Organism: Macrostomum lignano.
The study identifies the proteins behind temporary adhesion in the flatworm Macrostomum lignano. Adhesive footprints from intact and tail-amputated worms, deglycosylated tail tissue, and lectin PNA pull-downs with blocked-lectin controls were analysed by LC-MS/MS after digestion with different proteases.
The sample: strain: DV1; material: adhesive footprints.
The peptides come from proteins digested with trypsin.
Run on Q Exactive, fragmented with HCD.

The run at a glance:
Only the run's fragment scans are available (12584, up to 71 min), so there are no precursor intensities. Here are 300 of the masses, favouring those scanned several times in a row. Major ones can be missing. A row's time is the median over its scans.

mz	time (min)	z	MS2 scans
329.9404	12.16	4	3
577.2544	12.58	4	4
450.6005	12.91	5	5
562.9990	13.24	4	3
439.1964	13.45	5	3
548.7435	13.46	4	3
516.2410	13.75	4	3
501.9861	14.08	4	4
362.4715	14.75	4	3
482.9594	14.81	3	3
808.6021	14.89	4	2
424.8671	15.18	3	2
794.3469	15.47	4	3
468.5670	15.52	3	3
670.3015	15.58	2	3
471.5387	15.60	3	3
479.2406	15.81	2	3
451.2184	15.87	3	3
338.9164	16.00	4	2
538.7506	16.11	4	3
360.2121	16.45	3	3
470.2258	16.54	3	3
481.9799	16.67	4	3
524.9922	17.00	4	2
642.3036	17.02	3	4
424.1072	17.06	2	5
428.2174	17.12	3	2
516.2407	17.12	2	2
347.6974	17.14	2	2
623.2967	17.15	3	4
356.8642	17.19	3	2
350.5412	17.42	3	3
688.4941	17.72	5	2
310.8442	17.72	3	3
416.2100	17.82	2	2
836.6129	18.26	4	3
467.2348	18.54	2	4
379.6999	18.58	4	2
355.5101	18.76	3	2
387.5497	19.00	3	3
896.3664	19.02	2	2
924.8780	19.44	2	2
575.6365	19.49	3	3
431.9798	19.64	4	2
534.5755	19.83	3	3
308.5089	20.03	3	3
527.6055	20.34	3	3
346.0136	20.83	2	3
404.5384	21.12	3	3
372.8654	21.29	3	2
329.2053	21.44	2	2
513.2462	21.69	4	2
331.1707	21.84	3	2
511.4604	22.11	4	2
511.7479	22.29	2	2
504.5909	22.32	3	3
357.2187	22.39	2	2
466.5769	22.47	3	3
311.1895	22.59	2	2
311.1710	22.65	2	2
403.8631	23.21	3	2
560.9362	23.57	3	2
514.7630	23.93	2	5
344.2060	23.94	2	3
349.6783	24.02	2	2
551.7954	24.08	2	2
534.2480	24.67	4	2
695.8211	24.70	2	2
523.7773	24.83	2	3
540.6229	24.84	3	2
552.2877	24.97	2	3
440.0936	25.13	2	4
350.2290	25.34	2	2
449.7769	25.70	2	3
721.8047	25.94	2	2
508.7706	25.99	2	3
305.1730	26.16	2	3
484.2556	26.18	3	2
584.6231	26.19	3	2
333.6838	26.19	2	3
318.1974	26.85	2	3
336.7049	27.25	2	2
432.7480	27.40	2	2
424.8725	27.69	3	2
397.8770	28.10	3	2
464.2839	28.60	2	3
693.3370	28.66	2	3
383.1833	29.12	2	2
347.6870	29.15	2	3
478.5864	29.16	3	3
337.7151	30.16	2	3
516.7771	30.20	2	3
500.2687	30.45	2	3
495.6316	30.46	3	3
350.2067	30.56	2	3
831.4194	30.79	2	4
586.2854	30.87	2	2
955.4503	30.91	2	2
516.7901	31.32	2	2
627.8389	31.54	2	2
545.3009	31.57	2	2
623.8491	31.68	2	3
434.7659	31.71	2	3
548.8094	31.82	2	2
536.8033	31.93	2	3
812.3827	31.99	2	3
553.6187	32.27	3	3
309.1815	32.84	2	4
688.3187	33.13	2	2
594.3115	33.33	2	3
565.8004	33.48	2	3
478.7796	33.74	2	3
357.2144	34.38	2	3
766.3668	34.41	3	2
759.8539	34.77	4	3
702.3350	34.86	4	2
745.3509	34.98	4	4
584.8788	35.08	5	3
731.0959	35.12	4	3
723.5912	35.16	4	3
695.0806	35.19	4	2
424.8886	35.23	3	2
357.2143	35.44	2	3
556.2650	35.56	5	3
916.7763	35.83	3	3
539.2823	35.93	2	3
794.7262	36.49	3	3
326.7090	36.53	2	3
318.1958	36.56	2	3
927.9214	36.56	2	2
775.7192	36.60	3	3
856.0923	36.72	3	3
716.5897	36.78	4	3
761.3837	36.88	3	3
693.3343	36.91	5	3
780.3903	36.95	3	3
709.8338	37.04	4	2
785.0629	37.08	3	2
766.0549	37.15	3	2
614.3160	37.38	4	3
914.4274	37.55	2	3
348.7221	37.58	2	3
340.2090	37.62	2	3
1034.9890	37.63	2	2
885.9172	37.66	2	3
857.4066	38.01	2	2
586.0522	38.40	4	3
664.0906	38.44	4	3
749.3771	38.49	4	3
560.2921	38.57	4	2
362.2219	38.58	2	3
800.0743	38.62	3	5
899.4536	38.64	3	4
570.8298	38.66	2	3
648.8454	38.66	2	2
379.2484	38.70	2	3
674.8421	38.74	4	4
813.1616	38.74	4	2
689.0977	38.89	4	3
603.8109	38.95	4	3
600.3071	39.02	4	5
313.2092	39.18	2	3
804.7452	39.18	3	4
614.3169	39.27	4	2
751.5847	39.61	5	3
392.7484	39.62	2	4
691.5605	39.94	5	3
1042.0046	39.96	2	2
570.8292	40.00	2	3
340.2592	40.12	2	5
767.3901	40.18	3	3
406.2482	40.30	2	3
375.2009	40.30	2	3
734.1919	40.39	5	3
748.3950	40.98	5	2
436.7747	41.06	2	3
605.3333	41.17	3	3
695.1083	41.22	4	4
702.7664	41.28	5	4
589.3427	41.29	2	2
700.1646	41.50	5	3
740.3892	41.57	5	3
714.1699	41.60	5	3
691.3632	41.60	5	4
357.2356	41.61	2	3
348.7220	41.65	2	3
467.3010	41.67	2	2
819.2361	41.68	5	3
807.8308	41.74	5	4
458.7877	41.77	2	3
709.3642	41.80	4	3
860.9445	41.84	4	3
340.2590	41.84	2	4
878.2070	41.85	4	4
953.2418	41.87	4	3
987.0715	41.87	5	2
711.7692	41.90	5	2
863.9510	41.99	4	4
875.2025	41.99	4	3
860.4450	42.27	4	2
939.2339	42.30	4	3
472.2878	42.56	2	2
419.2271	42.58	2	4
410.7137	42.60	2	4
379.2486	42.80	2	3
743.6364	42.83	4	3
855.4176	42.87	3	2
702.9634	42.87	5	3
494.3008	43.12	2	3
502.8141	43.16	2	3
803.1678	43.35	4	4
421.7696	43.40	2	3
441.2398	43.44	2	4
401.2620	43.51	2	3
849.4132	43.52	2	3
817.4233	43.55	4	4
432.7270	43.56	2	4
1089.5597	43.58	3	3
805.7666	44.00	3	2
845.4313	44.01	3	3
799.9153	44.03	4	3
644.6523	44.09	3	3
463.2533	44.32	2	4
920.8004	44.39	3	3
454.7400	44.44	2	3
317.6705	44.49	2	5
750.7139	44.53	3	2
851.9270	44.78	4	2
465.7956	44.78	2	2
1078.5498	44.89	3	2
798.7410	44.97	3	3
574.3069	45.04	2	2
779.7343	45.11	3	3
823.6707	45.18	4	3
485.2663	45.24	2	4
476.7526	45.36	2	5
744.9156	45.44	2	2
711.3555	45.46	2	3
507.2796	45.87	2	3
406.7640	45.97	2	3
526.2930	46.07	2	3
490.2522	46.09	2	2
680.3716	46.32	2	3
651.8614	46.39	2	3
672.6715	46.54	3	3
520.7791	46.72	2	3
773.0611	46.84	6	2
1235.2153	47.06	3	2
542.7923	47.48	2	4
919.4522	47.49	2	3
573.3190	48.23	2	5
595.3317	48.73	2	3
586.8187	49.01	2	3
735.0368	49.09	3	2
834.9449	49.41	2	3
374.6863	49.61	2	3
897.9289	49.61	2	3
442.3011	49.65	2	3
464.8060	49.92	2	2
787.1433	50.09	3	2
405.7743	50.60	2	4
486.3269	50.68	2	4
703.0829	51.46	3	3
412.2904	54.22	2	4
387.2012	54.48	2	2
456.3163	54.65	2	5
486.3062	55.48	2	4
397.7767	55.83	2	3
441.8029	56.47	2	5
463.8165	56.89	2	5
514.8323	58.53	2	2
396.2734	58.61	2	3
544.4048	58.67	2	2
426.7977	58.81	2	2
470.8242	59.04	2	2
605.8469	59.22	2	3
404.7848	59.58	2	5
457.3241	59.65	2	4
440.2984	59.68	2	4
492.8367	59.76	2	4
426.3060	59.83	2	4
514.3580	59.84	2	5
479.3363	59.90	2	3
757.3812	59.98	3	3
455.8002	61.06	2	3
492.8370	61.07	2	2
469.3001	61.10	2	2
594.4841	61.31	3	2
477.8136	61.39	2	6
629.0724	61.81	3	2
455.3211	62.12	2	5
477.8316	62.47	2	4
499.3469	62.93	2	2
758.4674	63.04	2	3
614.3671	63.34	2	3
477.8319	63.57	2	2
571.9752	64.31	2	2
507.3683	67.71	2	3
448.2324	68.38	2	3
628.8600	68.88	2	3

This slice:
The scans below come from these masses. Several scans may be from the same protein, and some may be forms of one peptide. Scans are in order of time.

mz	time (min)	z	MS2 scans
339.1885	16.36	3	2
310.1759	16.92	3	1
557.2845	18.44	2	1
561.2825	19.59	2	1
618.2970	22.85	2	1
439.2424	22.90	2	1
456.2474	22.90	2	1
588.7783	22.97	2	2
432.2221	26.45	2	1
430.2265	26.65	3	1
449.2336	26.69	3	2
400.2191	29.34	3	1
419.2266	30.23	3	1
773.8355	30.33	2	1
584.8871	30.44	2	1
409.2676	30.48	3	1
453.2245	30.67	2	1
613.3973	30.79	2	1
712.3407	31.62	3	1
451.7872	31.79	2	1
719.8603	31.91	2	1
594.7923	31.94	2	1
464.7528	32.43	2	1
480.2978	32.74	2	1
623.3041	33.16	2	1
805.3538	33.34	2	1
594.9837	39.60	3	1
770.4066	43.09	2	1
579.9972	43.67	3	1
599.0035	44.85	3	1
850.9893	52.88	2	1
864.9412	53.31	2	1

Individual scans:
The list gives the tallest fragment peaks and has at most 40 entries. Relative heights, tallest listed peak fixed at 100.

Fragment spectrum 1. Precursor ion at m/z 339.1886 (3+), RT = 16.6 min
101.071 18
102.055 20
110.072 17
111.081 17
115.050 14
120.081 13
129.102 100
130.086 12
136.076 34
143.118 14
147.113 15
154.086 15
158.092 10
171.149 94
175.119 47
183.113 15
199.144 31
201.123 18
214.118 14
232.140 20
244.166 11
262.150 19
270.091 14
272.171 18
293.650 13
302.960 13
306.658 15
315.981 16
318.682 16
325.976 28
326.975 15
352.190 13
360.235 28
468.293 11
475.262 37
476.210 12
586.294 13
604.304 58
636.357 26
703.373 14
Interpreted peaks: immonium E 102.055, b2 115.050, y1-H2O 129.102, y1-NH3 130.086, y1 147.113, b3 214.118, y5-H2O++ 293.650, y6++ 352.190, y3 360.235, y4 475.262, y5-H2O 586.294, y5 604.304, y6 703.373
Call: GGVVVEN(deam)GRK (0.99)
Source protein: VWFA domain-containing protein (A0A1I8G8D6)

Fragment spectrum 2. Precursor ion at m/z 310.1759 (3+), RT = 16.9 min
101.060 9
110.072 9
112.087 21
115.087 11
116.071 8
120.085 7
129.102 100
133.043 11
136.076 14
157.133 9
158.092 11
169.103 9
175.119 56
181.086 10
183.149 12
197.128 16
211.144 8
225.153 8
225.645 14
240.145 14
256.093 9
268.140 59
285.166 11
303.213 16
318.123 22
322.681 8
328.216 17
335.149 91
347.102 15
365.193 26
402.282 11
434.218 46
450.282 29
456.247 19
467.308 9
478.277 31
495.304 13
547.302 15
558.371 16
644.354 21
Interpreted peaks: immonium R-NH3 112.087, immonium C(cam) 133.043, y1-NH3 158.092, y1 175.119, internal PL-CO 183.149, internal PL 211.144, b2-NH3 268.140, b2 285.166, y2-NH3 318.123, y5++ 322.681, y2 335.149, b3-NH3 365.193, y3 434.218, a4 467.308, b4-NH3 478.277, b4 495.304, y4 547.302, y5 644.354
Call: QRPLVC(cam)R (0.99)
Source protein: VWFA domain-containing protein (A0A1I8G8D6)

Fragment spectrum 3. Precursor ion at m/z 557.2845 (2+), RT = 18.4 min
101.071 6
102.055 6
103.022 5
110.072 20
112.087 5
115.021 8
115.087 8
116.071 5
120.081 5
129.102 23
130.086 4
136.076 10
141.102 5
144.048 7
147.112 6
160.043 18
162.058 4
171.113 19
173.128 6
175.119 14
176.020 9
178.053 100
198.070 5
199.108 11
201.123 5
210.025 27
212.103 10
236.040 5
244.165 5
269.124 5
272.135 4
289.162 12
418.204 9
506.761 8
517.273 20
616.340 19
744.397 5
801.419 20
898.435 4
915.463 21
Interpreted peaks: immonium Q 101.071, immonium E 102.055, immonium R-NH3 112.087, a2 171.113, y1 175.119, b2 199.108, internal PNG 269.124, y2-NH3 272.135, y2 289.162, y3 418.204, y9++ 506.761, y4 517.273, y5 616.340, y6 744.397, y7 801.419, y8-NH3 898.435, y8 915.463
Call: TPNGQVVENR (0.99)
Source protein: Radial spoke head protein 9 homolog (BOX15_Mlig004717g1, A0A267DYK0)

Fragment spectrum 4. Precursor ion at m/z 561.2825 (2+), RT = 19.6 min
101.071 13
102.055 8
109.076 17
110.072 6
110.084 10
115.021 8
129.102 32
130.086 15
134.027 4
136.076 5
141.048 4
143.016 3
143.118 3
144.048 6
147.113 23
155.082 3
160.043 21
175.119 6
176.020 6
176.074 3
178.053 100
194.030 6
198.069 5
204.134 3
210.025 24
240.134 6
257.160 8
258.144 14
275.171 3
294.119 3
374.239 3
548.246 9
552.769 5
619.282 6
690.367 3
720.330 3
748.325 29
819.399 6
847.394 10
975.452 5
Interpreted peaks: immonium Q 101.071, immonium E 102.055, y1-H2O 129.102, y1-NH3 130.086, y1 147.113, y2-H2O 257.160, y2-NH3 258.144, y2 275.171, y3 374.239, b4 548.246, prec-NH3++ 552.769, b5 619.282, a6 720.330, b6 748.325, a7 819.399, b7 847.394, b8 975.452
Call: RFEDAEVQK (0.99)
Source protein: Uncharacterized protein (BOX15_Mlig008834g2, A0A267DLM2)

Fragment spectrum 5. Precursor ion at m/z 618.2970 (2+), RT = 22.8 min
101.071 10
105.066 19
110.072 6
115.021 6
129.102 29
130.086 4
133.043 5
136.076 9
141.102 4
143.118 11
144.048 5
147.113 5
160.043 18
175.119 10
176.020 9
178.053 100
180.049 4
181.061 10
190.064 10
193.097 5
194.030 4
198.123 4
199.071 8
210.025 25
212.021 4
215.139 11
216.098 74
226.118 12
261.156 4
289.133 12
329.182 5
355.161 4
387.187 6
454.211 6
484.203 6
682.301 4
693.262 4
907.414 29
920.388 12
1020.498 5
Interpreted peaks: immonium Q 101.071, y1-H2O 129.102, y1-NH3 130.086, immonium Y 136.076, y1 147.113, b2-NH3 199.071, b2 216.098, y2 261.156, b3 329.182, internal PQE 355.161, y7++ 454.211, internal PQEE 484.203, y5 682.301, y7 907.414, y8 1020.498
Call: SQLPQEEYNK (0.99)
Source protein: Uncharacterized protein (BOX15_Mlig008834g2, A0A267DLM2)

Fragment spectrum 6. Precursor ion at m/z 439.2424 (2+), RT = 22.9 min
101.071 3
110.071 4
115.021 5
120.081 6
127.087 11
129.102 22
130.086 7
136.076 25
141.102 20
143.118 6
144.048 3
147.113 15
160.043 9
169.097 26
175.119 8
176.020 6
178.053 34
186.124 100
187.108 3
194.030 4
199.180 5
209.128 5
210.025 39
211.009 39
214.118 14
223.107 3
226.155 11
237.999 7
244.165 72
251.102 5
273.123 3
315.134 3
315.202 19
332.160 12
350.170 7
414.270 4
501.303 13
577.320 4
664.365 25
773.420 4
Interpreted peaks: y1-H2O 129.102, y1-NH3 130.086, immonium Y 136.076, internal AP-CO 141.102, y1 147.113, internal AP 169.097, a2 186.124, internal SV 187.108, b2 214.118, internal YS-CO 223.107, y2-H2O 226.155, y2 244.165, internal YS 251.102, y3 315.202, internal VYS-H2O 332.160, internal VYS 350.170, y4 414.270, y5 501.303, y6 664.365
Call: NVYSVAPK (0.99)
Source protein: VWFA domain-containing protein (A0A1I8G8D6)

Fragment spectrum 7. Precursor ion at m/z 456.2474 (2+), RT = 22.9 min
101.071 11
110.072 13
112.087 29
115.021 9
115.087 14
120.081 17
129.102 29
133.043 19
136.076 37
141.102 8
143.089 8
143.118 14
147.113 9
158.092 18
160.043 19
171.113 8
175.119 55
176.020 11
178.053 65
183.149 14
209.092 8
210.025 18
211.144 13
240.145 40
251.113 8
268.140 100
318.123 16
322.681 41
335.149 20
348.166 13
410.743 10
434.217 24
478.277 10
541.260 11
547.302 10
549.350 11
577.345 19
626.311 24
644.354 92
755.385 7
Compared with scan 2, the neutral mass is about 17.03 Da lighter. The peaks in common include that scan's y1, y2, y3, y4, y5 and y5++. Shifted by that mass: scan 2's b2 to 268.140, b4 to 478.277.
Interpreted peaks: immonium Q 101.071, immonium R-NH3 112.087, immonium C(cam) 133.043, y1-NH3 158.092, y1 175.119, internal PL-CO 183.149, internal PL 211.144, a2 240.145, b2-NH3 251.113, b2 268.140, y2-NH3 318.123, y5++ 322.681, y2 335.149, b3-NH3 348.166, y3 434.217, b4 478.277, y4 547.302, a5 549.350, b5 577.345, y5 644.354
Call: (pyro)-QRPLVC(cam)R (0.99)
Source protein: VWFA domain-containing protein (A0A1I8G8D6)

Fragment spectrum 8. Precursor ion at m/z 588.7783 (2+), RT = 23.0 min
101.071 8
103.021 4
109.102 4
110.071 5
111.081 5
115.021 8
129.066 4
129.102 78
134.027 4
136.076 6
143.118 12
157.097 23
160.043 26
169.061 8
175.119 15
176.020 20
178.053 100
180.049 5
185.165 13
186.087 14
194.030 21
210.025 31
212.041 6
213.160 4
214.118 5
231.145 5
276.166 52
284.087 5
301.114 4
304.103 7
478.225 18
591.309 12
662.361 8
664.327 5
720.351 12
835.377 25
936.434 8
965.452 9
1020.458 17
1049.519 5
Interpreted peaks: immonium Q 101.071, a2 129.102, b2 157.097, y1 175.119, internal GQ 186.087, b3 214.118, y2 276.166, internal GQD 301.114, y4 478.225, y5 591.309, y6 720.351, y7 835.377, y9 1020.458
Call: GVGQDELSDTR (0.99)
Source protein: Radial spoke head protein 9 homolog (BOX15_Mlig004717g1, A0A267DYK0)

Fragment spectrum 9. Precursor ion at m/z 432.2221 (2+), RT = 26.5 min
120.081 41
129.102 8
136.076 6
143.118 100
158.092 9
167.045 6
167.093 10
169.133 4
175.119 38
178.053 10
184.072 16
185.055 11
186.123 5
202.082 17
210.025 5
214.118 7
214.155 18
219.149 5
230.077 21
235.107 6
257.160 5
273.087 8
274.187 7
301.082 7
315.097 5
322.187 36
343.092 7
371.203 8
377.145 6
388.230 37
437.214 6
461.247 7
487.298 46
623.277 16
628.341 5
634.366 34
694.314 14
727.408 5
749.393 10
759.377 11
Interpreted peaks: immonium F 120.081, y1-NH3 158.092, y1 175.119, internal VN-CO 186.123, a2 202.082, internal VN 214.118, b2 230.077, y2-NH3 257.160, y2 274.187, y3-NH3 371.203, b3 377.145, y3 388.230, y4 487.298, y5 634.366, y6 749.393
Call: NDFVNVR (0.99)
Source protein: VWFA domain-containing protein (A0A1I8G8D6)

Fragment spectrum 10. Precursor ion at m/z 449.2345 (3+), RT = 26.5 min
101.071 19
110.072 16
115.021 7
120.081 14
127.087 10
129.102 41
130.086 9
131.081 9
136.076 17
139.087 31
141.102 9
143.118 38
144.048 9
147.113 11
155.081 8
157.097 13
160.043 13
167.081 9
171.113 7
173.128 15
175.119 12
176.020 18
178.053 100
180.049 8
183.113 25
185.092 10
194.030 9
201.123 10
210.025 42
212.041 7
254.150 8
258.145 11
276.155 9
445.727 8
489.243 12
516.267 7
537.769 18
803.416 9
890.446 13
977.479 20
Interpreted peaks: immonium H 110.072, immonium F 120.081, a2 173.128, y1 175.119, b2-H2O 183.113, b2 201.123, b3-H2O 254.150, y7++ 445.727, y8++ 489.243, y3 516.267, y9++ 537.769, y6 803.416, y7 890.446, y8 977.479
Call: LSAPSSSTVH(cam)FR (0.75)
Source protein: VWFA domain-containing protein (A0A1I8G8D6), if the peptide is right

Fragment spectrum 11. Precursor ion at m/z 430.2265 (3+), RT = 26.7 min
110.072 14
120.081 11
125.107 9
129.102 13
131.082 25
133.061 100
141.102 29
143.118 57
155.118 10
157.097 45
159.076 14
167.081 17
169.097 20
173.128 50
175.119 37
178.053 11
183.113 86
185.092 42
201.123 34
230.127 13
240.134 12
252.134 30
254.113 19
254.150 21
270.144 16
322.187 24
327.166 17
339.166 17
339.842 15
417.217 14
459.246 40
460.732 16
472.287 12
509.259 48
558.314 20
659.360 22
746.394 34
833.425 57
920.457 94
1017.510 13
Interpreted peaks: immonium H 110.072, immonium F 120.081, internal SA-CO 131.082, internal AP-CO 141.102, internal PS-CO 157.097, internal SA 159.076, internal PS-H2O 167.081, internal AP 169.097, a2 173.128, y1 175.119, b2-H2O 183.113, internal PS 185.092, b2 201.123, y3++ 230.127, b3-H2O 254.150, y2 322.187, y9+++ 339.842, y7++ 417.217, y3 459.246, y8++ 460.732, y9++ 509.259, y4 558.314, y5 659.360, y6 746.394, y7 833.425, y8 920.457, y9 1017.510
Call: LSAPSSSTVHFR (0.99)
Source protein: VWFA domain-containing protein (A0A1I8G8D6)

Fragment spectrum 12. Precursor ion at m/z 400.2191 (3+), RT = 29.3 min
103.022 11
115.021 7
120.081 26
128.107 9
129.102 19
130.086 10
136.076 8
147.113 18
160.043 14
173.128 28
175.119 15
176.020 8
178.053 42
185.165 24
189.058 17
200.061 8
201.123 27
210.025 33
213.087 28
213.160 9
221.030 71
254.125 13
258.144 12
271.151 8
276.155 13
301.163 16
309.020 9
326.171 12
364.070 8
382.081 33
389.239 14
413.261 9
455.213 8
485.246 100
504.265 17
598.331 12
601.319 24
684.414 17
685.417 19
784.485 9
Interpreted peaks: y1-H2O 129.102, y1-NH3 130.086, y1 147.113, b2-NH3 254.125, y2-H2O 258.144, b2 271.151, y2 276.155, y5++ 301.163, internal DLP 326.171, y3 389.239, internal PDLE 455.213, b4 485.246, y4 504.265, b5 598.331, y5 601.319
Call: NRVDLPDLEK (0.99)
Source protein: VWFA domain-containing protein (A0A1I8G8D6)

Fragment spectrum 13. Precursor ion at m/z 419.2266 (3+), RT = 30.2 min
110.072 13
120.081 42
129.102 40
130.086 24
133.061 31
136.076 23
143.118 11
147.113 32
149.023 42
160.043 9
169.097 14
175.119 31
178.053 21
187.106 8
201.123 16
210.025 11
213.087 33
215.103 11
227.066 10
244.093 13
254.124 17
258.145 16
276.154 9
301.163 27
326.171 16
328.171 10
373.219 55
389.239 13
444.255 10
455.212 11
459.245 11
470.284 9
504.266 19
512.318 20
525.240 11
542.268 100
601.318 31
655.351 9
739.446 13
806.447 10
Compared with scan 12, the neutral mass is about 57.02 Da heavier. The peaks in common include that scan's y1, y2, y3, y4, y5 and y5++. Shifted by that mass: that scan's b2 to 328.171, b4 to 542.268, b5 to 655.351.
Interpreted peaks: y1-H2O 129.102, y1-NH3 130.086, y1 147.113, y2-H2O 258.145, y2 276.154, y5++ 301.163, internal DLP 326.171, b2 328.171, y3 389.239, internal PDLE 455.212, y4 504.266, b4-NH3 525.240, b4 542.268, y5 601.318, b5 655.351
Call: (cam)-NRVDLPDLEK (0.60); else NRVD(cam)LPDLEK (0.05)
The fragments leave the site open.
Source protein: VWFA domain-containing protein (A0A1I8G8D6), if the peptide is right

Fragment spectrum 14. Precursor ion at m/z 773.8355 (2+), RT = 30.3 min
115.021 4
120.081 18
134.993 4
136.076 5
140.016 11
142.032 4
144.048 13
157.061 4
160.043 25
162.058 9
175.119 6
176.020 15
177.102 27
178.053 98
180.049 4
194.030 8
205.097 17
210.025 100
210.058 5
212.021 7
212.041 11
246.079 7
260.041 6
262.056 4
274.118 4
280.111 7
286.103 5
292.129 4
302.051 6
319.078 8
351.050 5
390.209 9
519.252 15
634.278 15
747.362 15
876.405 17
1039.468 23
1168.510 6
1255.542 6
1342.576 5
Interpreted peaks: immonium F 120.081, immonium Y 136.076, y1 175.119, a2 177.102, b2 205.097, b3-H2O 274.118, b3 292.129, y4 390.209, y5 519.252, y6 634.278, y7 747.362, y8 876.405, y9 1039.468, y10 1168.510, y11 1255.542, y12 1342.576
Call: GFSSEYEIDEGASR (0.99)
Source protein: VWFA domain-containing protein (A0A1I8G8D6)

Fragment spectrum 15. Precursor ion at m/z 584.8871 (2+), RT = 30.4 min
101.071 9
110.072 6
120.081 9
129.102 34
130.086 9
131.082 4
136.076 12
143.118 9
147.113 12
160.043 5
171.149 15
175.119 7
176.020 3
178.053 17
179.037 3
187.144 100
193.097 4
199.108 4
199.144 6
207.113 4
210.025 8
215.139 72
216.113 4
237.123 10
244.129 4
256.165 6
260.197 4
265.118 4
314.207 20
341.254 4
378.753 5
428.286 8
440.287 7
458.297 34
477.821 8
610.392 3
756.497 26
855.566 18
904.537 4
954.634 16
Interpreted peaks: y1-H2O 129.102, y1-NH3 130.086, y1 147.113, internal VV-CO 171.149, a2 187.144, internal PT 199.108, internal VV 199.144, b2 215.139, internal VVG 256.165, y2 260.197, b3 314.207, y7++ 378.753, y8++ 428.286, y4-H2O 440.287, y4 458.297, y9++ 477.821, y7 756.497, y8 855.566, y9 954.634
Call: TIVVGLKPTIK (0.99)
Source protein: VWFA domain-containing protein (A0A1I8G8D6)

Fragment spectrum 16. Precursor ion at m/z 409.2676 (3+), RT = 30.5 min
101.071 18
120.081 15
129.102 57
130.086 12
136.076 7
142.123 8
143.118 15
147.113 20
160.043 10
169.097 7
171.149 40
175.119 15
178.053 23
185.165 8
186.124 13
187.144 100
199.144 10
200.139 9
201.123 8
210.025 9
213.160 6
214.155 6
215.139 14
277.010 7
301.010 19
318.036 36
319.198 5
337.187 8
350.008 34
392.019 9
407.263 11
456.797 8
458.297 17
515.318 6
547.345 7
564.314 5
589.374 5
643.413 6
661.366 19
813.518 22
Compared with scan 15, the neutral mass is about 57.02 Da heavier. Shared peaks include that scan's b2, y1 and y4. Shifted by that mass, divided by the ion's charge: scan 15's y7 to 813.518, y7++ to 407.263, y8++ to 456.797.
Interpreted peaks: y1-H2O 129.102, y1-NH3 130.086, y1 147.113, a2 187.144, b2 215.139, y7++ 407.263, y8++ 456.797, y4 458.297, y5 643.413, y7 813.518
Call: TIVVGLK(cam)PTIK (0.75)
Source protein: VWFA domain-containing protein (A0A1I8G8D6), if the peptide is right

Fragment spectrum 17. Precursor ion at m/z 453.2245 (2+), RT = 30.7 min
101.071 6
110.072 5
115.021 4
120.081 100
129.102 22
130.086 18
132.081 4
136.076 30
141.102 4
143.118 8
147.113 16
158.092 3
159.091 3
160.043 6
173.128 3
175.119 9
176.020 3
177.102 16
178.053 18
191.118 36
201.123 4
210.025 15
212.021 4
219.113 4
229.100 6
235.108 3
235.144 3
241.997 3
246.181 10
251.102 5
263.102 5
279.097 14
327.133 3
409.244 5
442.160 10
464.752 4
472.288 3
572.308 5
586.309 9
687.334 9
Interpreted peaks: immonium F 120.081, y1-H2O 129.102, y1-NH3 130.086, immonium Y 136.076, y1 147.113, a2 191.118, b2 219.113, internal FD-CO 235.108, y2 246.181, internal DY-CO 251.102, internal FD 263.102, internal DY 279.097, internal YY 327.133, y3 409.244, internal DYY 442.160, y4 572.308, y5 687.334
Call: AFDYYVK (0.99)
Source protein: UspA domain-containing protein (BOX15_Mlig010515g1, A0A267FZA7)

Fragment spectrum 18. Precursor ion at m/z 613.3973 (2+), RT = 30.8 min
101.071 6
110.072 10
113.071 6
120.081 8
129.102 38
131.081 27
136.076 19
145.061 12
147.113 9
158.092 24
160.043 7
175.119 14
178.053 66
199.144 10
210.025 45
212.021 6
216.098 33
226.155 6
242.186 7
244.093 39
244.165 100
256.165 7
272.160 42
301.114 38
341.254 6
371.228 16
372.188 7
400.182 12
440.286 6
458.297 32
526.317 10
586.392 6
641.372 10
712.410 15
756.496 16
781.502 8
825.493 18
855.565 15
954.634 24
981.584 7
Against scan 15, this peptide measures about 57.02 Da heavier. Shared peaks include scan 15's y1, y4, y7, y8 and y9. Shifted by that mass: scan 15's b2 to 272.160, b3 to 371.228.
Interpreted peaks: y1-H2O 129.102, a1 131.081, y1 147.113, y2-H2O 242.186, a2 244.165, internal VVG 256.165, b2 272.160, b3 371.228, y4-H2O 440.286, y4 458.297, y5 586.392, y7 756.496, y8 855.565, y9 954.634
Call: (cam)-TIVVGLKPTIK (0.55)
Source protein: VWFA domain-containing protein (A0A1I8G8D6), if the peptide is right

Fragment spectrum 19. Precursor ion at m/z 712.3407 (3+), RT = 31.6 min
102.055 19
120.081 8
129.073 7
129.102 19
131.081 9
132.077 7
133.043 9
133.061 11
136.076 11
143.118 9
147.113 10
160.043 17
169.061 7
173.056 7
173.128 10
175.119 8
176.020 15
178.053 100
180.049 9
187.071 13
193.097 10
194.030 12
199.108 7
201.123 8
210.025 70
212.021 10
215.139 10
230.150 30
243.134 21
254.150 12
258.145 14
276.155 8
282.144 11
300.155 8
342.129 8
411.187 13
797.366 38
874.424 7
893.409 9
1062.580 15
Interpreted peaks: a1 102.055, immonium F 120.081, y1-H2O 129.102, y1 147.113, b2-H2O 169.061, b2 187.071, y2-H2O 258.145, y2 276.155, b3-H2O 282.144, b3 300.155, internal PED 342.129, b4-H2O 411.187, y13++ 797.366
Call: EGLELPEDEDEKKAFEEK (0.90)
Source protein: Heat shock protein 90 (hsp90, A0A0M4HFL9)

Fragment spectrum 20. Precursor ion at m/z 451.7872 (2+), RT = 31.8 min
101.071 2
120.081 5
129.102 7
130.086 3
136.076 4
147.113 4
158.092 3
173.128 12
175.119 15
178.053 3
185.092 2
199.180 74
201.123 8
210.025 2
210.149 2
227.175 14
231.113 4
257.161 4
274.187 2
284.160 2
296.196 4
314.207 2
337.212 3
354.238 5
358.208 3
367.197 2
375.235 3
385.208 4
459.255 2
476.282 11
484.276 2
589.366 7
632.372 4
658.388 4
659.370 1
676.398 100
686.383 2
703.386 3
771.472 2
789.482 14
Interpreted peaks: y1-NH3 158.092, internal IS-CO 173.128, y1 175.119, a2 199.180, internal IS 201.123, b2 227.175, y2-NH3 257.161, y2 274.187, b3-H2O 296.196, b3 314.207, y3-NH3 358.208, y3 375.235, y4-NH3 459.255, y4 476.282, y5 589.366, y6-H2O 658.388, y6-NH3 659.370, y6 676.398, y7-H2O 771.472, y7 789.482
Call: IISLTTVR (0.99)
Source protein: VWFA domain-containing protein (A0A1I8G8D6)

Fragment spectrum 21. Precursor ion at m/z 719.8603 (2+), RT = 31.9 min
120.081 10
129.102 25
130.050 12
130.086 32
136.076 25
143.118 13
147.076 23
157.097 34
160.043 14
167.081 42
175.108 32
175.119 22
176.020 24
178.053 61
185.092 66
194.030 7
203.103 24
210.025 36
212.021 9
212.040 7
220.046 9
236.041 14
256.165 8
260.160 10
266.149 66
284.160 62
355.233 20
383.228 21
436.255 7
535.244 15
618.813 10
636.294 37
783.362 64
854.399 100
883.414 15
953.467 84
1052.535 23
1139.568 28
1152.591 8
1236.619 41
Interpreted peaks: immonium F 120.081, a2 175.108, y1 175.119, b2-H2O 185.092, b2 203.103, internal PSV-H2O 266.149, internal PSV 284.160, internal PSVV 383.228, y5 535.244, y12++ 618.813, y6 636.294, y7 783.362, y8 854.399, y9 953.467, y10 1052.535, y11 1139.568, y12 1236.619
Call: TTPSVVAFTSSGER (0.99)
Source protein: Uncharacterized protein (BOX15_Mlig008834g2, A0A267DLM2)

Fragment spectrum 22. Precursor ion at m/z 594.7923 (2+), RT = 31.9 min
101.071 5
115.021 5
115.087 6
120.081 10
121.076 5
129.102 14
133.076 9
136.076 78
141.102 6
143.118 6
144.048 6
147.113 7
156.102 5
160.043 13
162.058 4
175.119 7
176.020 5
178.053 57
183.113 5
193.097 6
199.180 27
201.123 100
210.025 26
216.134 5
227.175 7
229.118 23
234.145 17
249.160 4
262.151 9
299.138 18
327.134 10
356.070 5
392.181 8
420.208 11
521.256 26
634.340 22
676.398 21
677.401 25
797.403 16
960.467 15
Interpreted peaks: y1-H2O 129.102, immonium Y 136.076, y1 147.113, a2 201.123, y2-H2O 216.134, b2 229.118, y2 234.145, internal YY-CO 299.138, internal YY 327.134, b3 392.181, y4 420.208, y5 521.256, y6 634.340, y7 797.403, y8 960.467
Call: DIYYITGESK (0.99)
Source protein: Heat shock protein 90 (hsp90, A0A0M4HFL9)

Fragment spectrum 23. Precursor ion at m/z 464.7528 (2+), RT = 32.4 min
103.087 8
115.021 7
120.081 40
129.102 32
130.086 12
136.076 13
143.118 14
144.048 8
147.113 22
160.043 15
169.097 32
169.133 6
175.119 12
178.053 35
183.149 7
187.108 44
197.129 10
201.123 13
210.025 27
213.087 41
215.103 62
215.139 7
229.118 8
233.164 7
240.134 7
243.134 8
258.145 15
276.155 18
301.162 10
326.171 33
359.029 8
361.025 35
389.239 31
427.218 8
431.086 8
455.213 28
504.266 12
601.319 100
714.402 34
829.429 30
Against scan 12, the neutral mass is about 270.14 Da lighter. The peaks in common include that scan's y1, y2, y3, y4, y5 and y5++. Shifted by that mass: that scan's b4 to 215.103 (b2 here).
Interpreted peaks: y1-H2O 129.102, y1-NH3 130.086, y1 147.113, a2 187.108, internal DL-CO 201.123, internal PD 213.087, b2 215.103, internal LE-CO 215.139, internal DL 229.118, internal LE 243.134, y2-H2O 258.145, y2 276.155, y5++ 301.162, internal DLP 326.171, y3 389.239, internal PDLE 455.213, y4 504.266, y5 601.319, y6 714.402, y7 829.429
Call: VDLPDLEK (0.99)
Source protein: VWFA domain-containing protein (A0A1I8G8D6)

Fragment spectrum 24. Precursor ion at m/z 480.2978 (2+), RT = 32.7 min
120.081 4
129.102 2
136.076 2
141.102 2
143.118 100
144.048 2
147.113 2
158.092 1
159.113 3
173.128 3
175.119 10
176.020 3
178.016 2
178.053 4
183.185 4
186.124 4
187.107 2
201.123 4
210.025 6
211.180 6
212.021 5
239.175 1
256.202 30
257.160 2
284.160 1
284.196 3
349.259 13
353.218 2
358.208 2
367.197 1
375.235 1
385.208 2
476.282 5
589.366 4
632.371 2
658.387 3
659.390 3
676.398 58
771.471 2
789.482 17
Compared with scan 20, the neutral mass is about 57.02 Da heavier. Recurring here: scan 20's y1, y3, y4, y5, y6 and y7. Shifted by that mass: scan 20's b2 to 284.196.
Interpreted peaks: a1 143.118, y1-NH3 158.092, internal IS-CO 173.128, y1 175.119, internal IS 201.123, a2 256.202, y2-NH3 257.160, b2 284.196, b3-H2O 353.218, y3-NH3 358.208, y3 375.235, y4 476.282, y5 589.366, y6-H2O 658.387, y6 676.398, y7-H2O 771.471, y7 789.482
Call: (cam)-IISLTTVR (0.85)
Source protein: VWFA domain-containing protein (A0A1I8G8D6)

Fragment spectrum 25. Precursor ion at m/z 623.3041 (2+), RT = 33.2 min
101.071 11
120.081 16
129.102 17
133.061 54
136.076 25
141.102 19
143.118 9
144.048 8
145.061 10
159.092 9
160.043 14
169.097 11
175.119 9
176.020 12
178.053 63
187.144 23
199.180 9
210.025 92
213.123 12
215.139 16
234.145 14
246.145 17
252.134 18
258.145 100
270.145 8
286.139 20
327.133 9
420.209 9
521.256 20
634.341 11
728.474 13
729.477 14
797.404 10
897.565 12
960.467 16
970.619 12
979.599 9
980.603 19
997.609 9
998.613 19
Compared with scan 22, this peptide measures about 57.02 Da heavier. Shared peaks include that scan's y2, y4, y5, y6, y7 and y8. Moved by the same mass: scan 22's b2 to 286.139.
Interpreted peaks: y1-H2O 129.102, immonium Y 136.076, a1 145.061, y2 234.145, a2 258.145, b2 286.139, y4 420.209, y5 521.256, y6 634.341, y7 797.404, y8 960.467
Call: (cam)-DIYYITGESK (0.55); else D(cam)IYYITGESK (0.10)
The fragments leave the site open.
Source protein: Heat shock protein 90 (hsp90, A0A0M4HFL9), if the peptide is right

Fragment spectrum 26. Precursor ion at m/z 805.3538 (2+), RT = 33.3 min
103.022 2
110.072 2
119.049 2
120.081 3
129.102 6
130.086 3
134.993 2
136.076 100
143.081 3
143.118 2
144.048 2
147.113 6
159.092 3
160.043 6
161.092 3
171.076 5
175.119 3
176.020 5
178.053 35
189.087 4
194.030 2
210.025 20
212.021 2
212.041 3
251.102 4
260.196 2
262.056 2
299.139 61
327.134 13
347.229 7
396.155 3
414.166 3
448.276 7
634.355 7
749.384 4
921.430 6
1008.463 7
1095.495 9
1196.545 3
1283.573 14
Interpreted peaks: y1-H2O 129.102, y1-NH3 130.086, immonium Y 136.076, y1 147.113, immonium W 159.092, internal ST-CO 161.092, internal ST-H2O 171.076, internal ST 189.087, internal YS 251.102, y2 260.196, a2 299.139, b2 327.134, y3 347.229, b3-H2O 396.155, b3 414.166, y4 448.276, y5 634.355, y6 749.384, y8 921.430, y9 1008.463, y10 1095.495, y11 1196.545, y12 1283.573
Call: YYSTSSGDDWTSLK (0.99)
Source protein: Heat shock protein 90 (hsp90, A0A0M4HFL9)

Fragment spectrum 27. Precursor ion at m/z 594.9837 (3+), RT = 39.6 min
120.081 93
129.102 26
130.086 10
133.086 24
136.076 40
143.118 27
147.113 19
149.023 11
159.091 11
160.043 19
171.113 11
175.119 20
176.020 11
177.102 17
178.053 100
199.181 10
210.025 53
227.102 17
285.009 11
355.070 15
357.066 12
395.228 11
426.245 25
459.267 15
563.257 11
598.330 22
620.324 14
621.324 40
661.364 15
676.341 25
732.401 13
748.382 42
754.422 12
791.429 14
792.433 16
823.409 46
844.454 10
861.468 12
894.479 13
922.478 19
Interpreted peaks: immonium F 120.081, y1-H2O 129.102, y1-NH3 130.086, y1 147.113, b5 563.257, y6 620.324, b6 676.341, y8 748.382, b7 823.409, y9 861.468, a8 894.479, b8 922.478
Call: SRGDFIFVIGAGSETVK (0.90)
Source protein: VWFA domain-containing protein (A0A1I8G8D6)

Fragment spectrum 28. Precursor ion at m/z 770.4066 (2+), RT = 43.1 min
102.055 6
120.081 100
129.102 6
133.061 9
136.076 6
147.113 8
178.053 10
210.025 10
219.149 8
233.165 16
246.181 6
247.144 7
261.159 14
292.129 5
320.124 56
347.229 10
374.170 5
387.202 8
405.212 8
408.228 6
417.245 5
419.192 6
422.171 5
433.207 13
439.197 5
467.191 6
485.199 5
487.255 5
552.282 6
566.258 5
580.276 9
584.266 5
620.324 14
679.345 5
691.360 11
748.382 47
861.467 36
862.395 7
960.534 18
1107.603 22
Against scan 27, the neutral mass is about 243.13 Da lighter. The peaks in common include scan 27's y1, y6, y8 and y9. Moved by the same mass: scan 27's b5 to 320.124 (b3 here), b6 to 433.207 (b4 here), b7 to 580.276 (b5 here), b8 to 679.345 (b6 here).
Interpreted peaks: immonium E 102.055, immonium F 120.081, y1-H2O 129.102, y1 147.113, internal FV-CO 219.149, internal FI-CO 233.165, y2 246.181, internal FV 247.144, internal FI 261.159, a3 292.129, b3 320.124, y3 347.229, a4 405.212, internal FIF 408.228, b4 433.207, a5 552.282, b5 580.276, y6 620.324, b6 679.345, y7 691.360, y8 748.382, y9 861.467, y10 960.534, y11 1107.603
Call: GDFIFVIGAGSETVK (0.99)
Source protein: VWFA domain-containing protein (A0A1I8G8D6)

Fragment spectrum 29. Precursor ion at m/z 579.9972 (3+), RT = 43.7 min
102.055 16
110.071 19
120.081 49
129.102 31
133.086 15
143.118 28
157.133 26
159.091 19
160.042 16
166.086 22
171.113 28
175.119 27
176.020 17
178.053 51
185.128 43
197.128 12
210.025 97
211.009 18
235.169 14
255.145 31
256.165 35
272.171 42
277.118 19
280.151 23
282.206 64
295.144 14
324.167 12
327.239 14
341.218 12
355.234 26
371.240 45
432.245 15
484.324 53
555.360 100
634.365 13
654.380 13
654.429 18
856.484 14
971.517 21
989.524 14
Interpreted peaks: immonium E 102.055, internal AV-CO 143.118, a2 157.133, internal AV 171.113, y1 175.119, b2 185.128, internal VP 197.128, y2-NH3 255.145, b3 256.165, y2 272.171, a4 327.239, internal AAVV 341.218, b4 355.234, y3 371.240, y4 484.324, y5 555.360, b7 654.380, y6 654.429, y8 856.484, y9 971.517
Call: LAAVVAEIDSDVAIVPR (0.99)
Source protein: Radial spoke head protein 9 homolog (BOX15_Mlig004717g1, A0A267DYK0)

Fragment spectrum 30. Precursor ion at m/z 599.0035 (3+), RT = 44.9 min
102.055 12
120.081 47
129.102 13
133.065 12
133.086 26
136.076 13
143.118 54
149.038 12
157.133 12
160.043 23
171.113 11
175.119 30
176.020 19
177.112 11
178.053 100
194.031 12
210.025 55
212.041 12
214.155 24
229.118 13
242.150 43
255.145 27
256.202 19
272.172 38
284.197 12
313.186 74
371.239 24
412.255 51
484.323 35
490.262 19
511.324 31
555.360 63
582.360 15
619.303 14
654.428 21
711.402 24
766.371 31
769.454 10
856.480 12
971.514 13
Relative to scan 29, this peptide measures about 57.02 Da heavier. Shared peaks include that scan's y1, y2, y3, y4, y5, y6, y8 and y9. Shifted by that mass: that scan's b2 to 242.150, b3 to 313.186, b4 to 412.255, b7 to 711.402.
Interpreted peaks: immonium E 102.055, a1 143.118, b1 171.113, y1 175.119, a2 214.155, internal ID 229.118, b2 242.150, y2-NH3 255.145, y2 272.172, internal VAI 284.197, b3 313.186, y3 371.239, b4 412.255, y4 484.323, b5 511.324, y5 555.360, b6 582.360, y6 654.428, b7 711.402, y7 769.454, y8 856.480, y9 971.514
Call: (cam)-LAAVVAEIDSDVAIVPR (0.90)
Source protein: Radial spoke head protein 9 homolog (BOX15_Mlig004717g1, A0A267DYK0)

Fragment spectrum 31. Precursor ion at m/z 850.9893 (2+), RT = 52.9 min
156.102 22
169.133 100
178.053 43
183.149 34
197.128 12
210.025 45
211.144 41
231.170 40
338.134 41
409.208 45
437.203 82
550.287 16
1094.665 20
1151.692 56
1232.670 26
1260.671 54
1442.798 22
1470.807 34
Interpreted peaks: no ion series assigned
Call: unassigned

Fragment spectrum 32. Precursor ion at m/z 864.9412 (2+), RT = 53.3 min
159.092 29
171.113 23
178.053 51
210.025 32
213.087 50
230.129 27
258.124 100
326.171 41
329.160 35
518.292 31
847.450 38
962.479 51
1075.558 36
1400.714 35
Interpreted peaks: immonium W 159.092, internal PD 213.087, a2 230.129, b2 258.124, internal PDL 326.171, b3 329.160, y4 518.292, y7 847.450, y8 962.479, y9 1075.558, y12 1400.714
Call: WAAPDLLDTLDELTR (0.90)
Source protein: Integrase_H2C2 domain-containing protein (A0A1I8IDK4)

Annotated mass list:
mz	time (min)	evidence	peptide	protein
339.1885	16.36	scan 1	GGVVVEN(deam)GRK	VWFA domain-containing protein (A0A1I8G8D6)
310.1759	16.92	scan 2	QRPLVC(cam)R	VWFA domain-containing protein (A0A1I8G8D6)
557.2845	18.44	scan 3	TPNGQVVENR	Radial spoke head protein 9 homolog (A0A267DYK0)
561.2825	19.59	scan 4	RFEDAEVQK	Uncharacterized protein (A0A267DLM2)
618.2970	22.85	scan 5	SQLPQEEYNK	Uncharacterized protein (A0A267DLM2)
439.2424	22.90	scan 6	NVYSVAPK	VWFA domain-containing protein (A0A1I8G8D6)
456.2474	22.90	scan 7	(pyro)-QRPLVC(cam)R	VWFA domain-containing protein (A0A1I8G8D6)
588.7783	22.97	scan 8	GVGQDELSDTR	Radial spoke head protein 9 homolog (A0A267DYK0)
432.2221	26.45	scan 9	NDFVNVR	VWFA domain-containing protein (A0A1I8G8D6)
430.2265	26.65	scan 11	LSAPSSSTVHFR	VWFA domain-containing protein (A0A1I8G8D6)
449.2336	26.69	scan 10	LSAPSSSTVH(cam)FR (uncertain)	VWFA domain-containing protein (A0A1I8G8D6), if the peptide is right
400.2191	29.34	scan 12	NRVDLPDLEK	VWFA domain-containing protein (A0A1I8G8D6)
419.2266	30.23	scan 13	(cam)-NRVDLPDLEK (uncertain)	VWFA domain-containing protein (A0A1I8G8D6), if the peptide is right
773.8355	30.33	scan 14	GFSSEYEIDEGASR	VWFA domain-containing protein (A0A1I8G8D6)
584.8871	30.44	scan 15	TIVVGLKPTIK	VWFA domain-containing protein (A0A1I8G8D6)
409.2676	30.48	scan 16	TIVVGLK(cam)PTIK (uncertain)	VWFA domain-containing protein (A0A1I8G8D6), if the peptide is right
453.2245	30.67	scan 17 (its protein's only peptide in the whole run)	AFDYYVK	UspA domain-containing protein (A0A267FZA7) (rests on one peptide)
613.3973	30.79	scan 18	(cam)-TIVVGLKPTIK (uncertain)	VWFA domain-containing protein (A0A1I8G8D6), if the peptide is right
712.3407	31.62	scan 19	EGLELPEDEDEKKAFEEK	hsp90
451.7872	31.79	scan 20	IISLTTVR	VWFA domain-containing protein (A0A1I8G8D6)
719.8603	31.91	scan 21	TTPSVVAFTSSGER	Uncharacterized protein (A0A267DLM2)
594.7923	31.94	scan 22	DIYYITGESK	hsp90
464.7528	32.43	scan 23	VDLPDLEK	VWFA domain-containing protein (A0A1I8G8D6)
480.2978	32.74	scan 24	(cam)-IISLTTVR	VWFA domain-containing protein (A0A1I8G8D6)
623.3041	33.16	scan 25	(cam)-DIYYITGESK (uncertain)	hsp90, if the peptide is right
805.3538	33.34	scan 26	YYSTSSGDDWTSLK	hsp90
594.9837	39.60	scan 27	SRGDFIFVIGAGSETVK	VWFA domain-containing protein (A0A1I8G8D6)
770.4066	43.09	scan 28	GDFIFVIGAGSETVK	VWFA domain-containing protein (A0A1I8G8D6)
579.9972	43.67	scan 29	LAAVVAEIDSDVAIVPR	Radial spoke head protein 9 homolog (A0A267DYK0)
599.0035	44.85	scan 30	(cam)-LAAVVAEIDSDVAIVPR	Radial spoke head protein 9 homolog (A0A267DYK0)
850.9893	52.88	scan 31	unassigned	-
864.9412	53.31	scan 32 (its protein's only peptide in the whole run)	WAAPDLLDTLDELTR	Integrase_H2C2 domain-containing protein (A0A1I8IDK4) (rests on one peptide)

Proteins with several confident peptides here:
- Scans 1, 2, 6, 7, 9, 11, 12, 14, 15, 20, 23, 24, 27 and 28: 12 peptides of VWFA domain-containing protein (A0A1I8G8D6). These scans cover residues 3954-3963, 3988-3995, 3998-4004, 4007-4023, 4036-4049, 4081-4092, 4126-4133, 4141-4151, 4165-4171 and 4657-4666 of its 6131 residues. Scans 10, 13, 16 and 18 may belong here too.
- Scans 3, 8, 29 and 30: 3 peptides of Radial spoke head protein 9 homolog (BOX15_Mlig004717g1, A0A267DYK0). These scans cover residues 68-78, 147-163 and 169-178 of its 283 residues.
- Scans 4, 5 and 21: 3 peptides of Uncharacterized protein (BOX15_Mlig008834g2, A0A267DLM2). These scans cover residues 70-83, 111-119 and 585-594 of its 680 residues.
- Scans 19, 22 and 26: 3 peptides of Heat shock protein 90 (hsp90, A0A0M4HFL9). These scans cover residues 451-464, 476-485 and 533-550 of its 720 residues. Scan 25 may belong here too.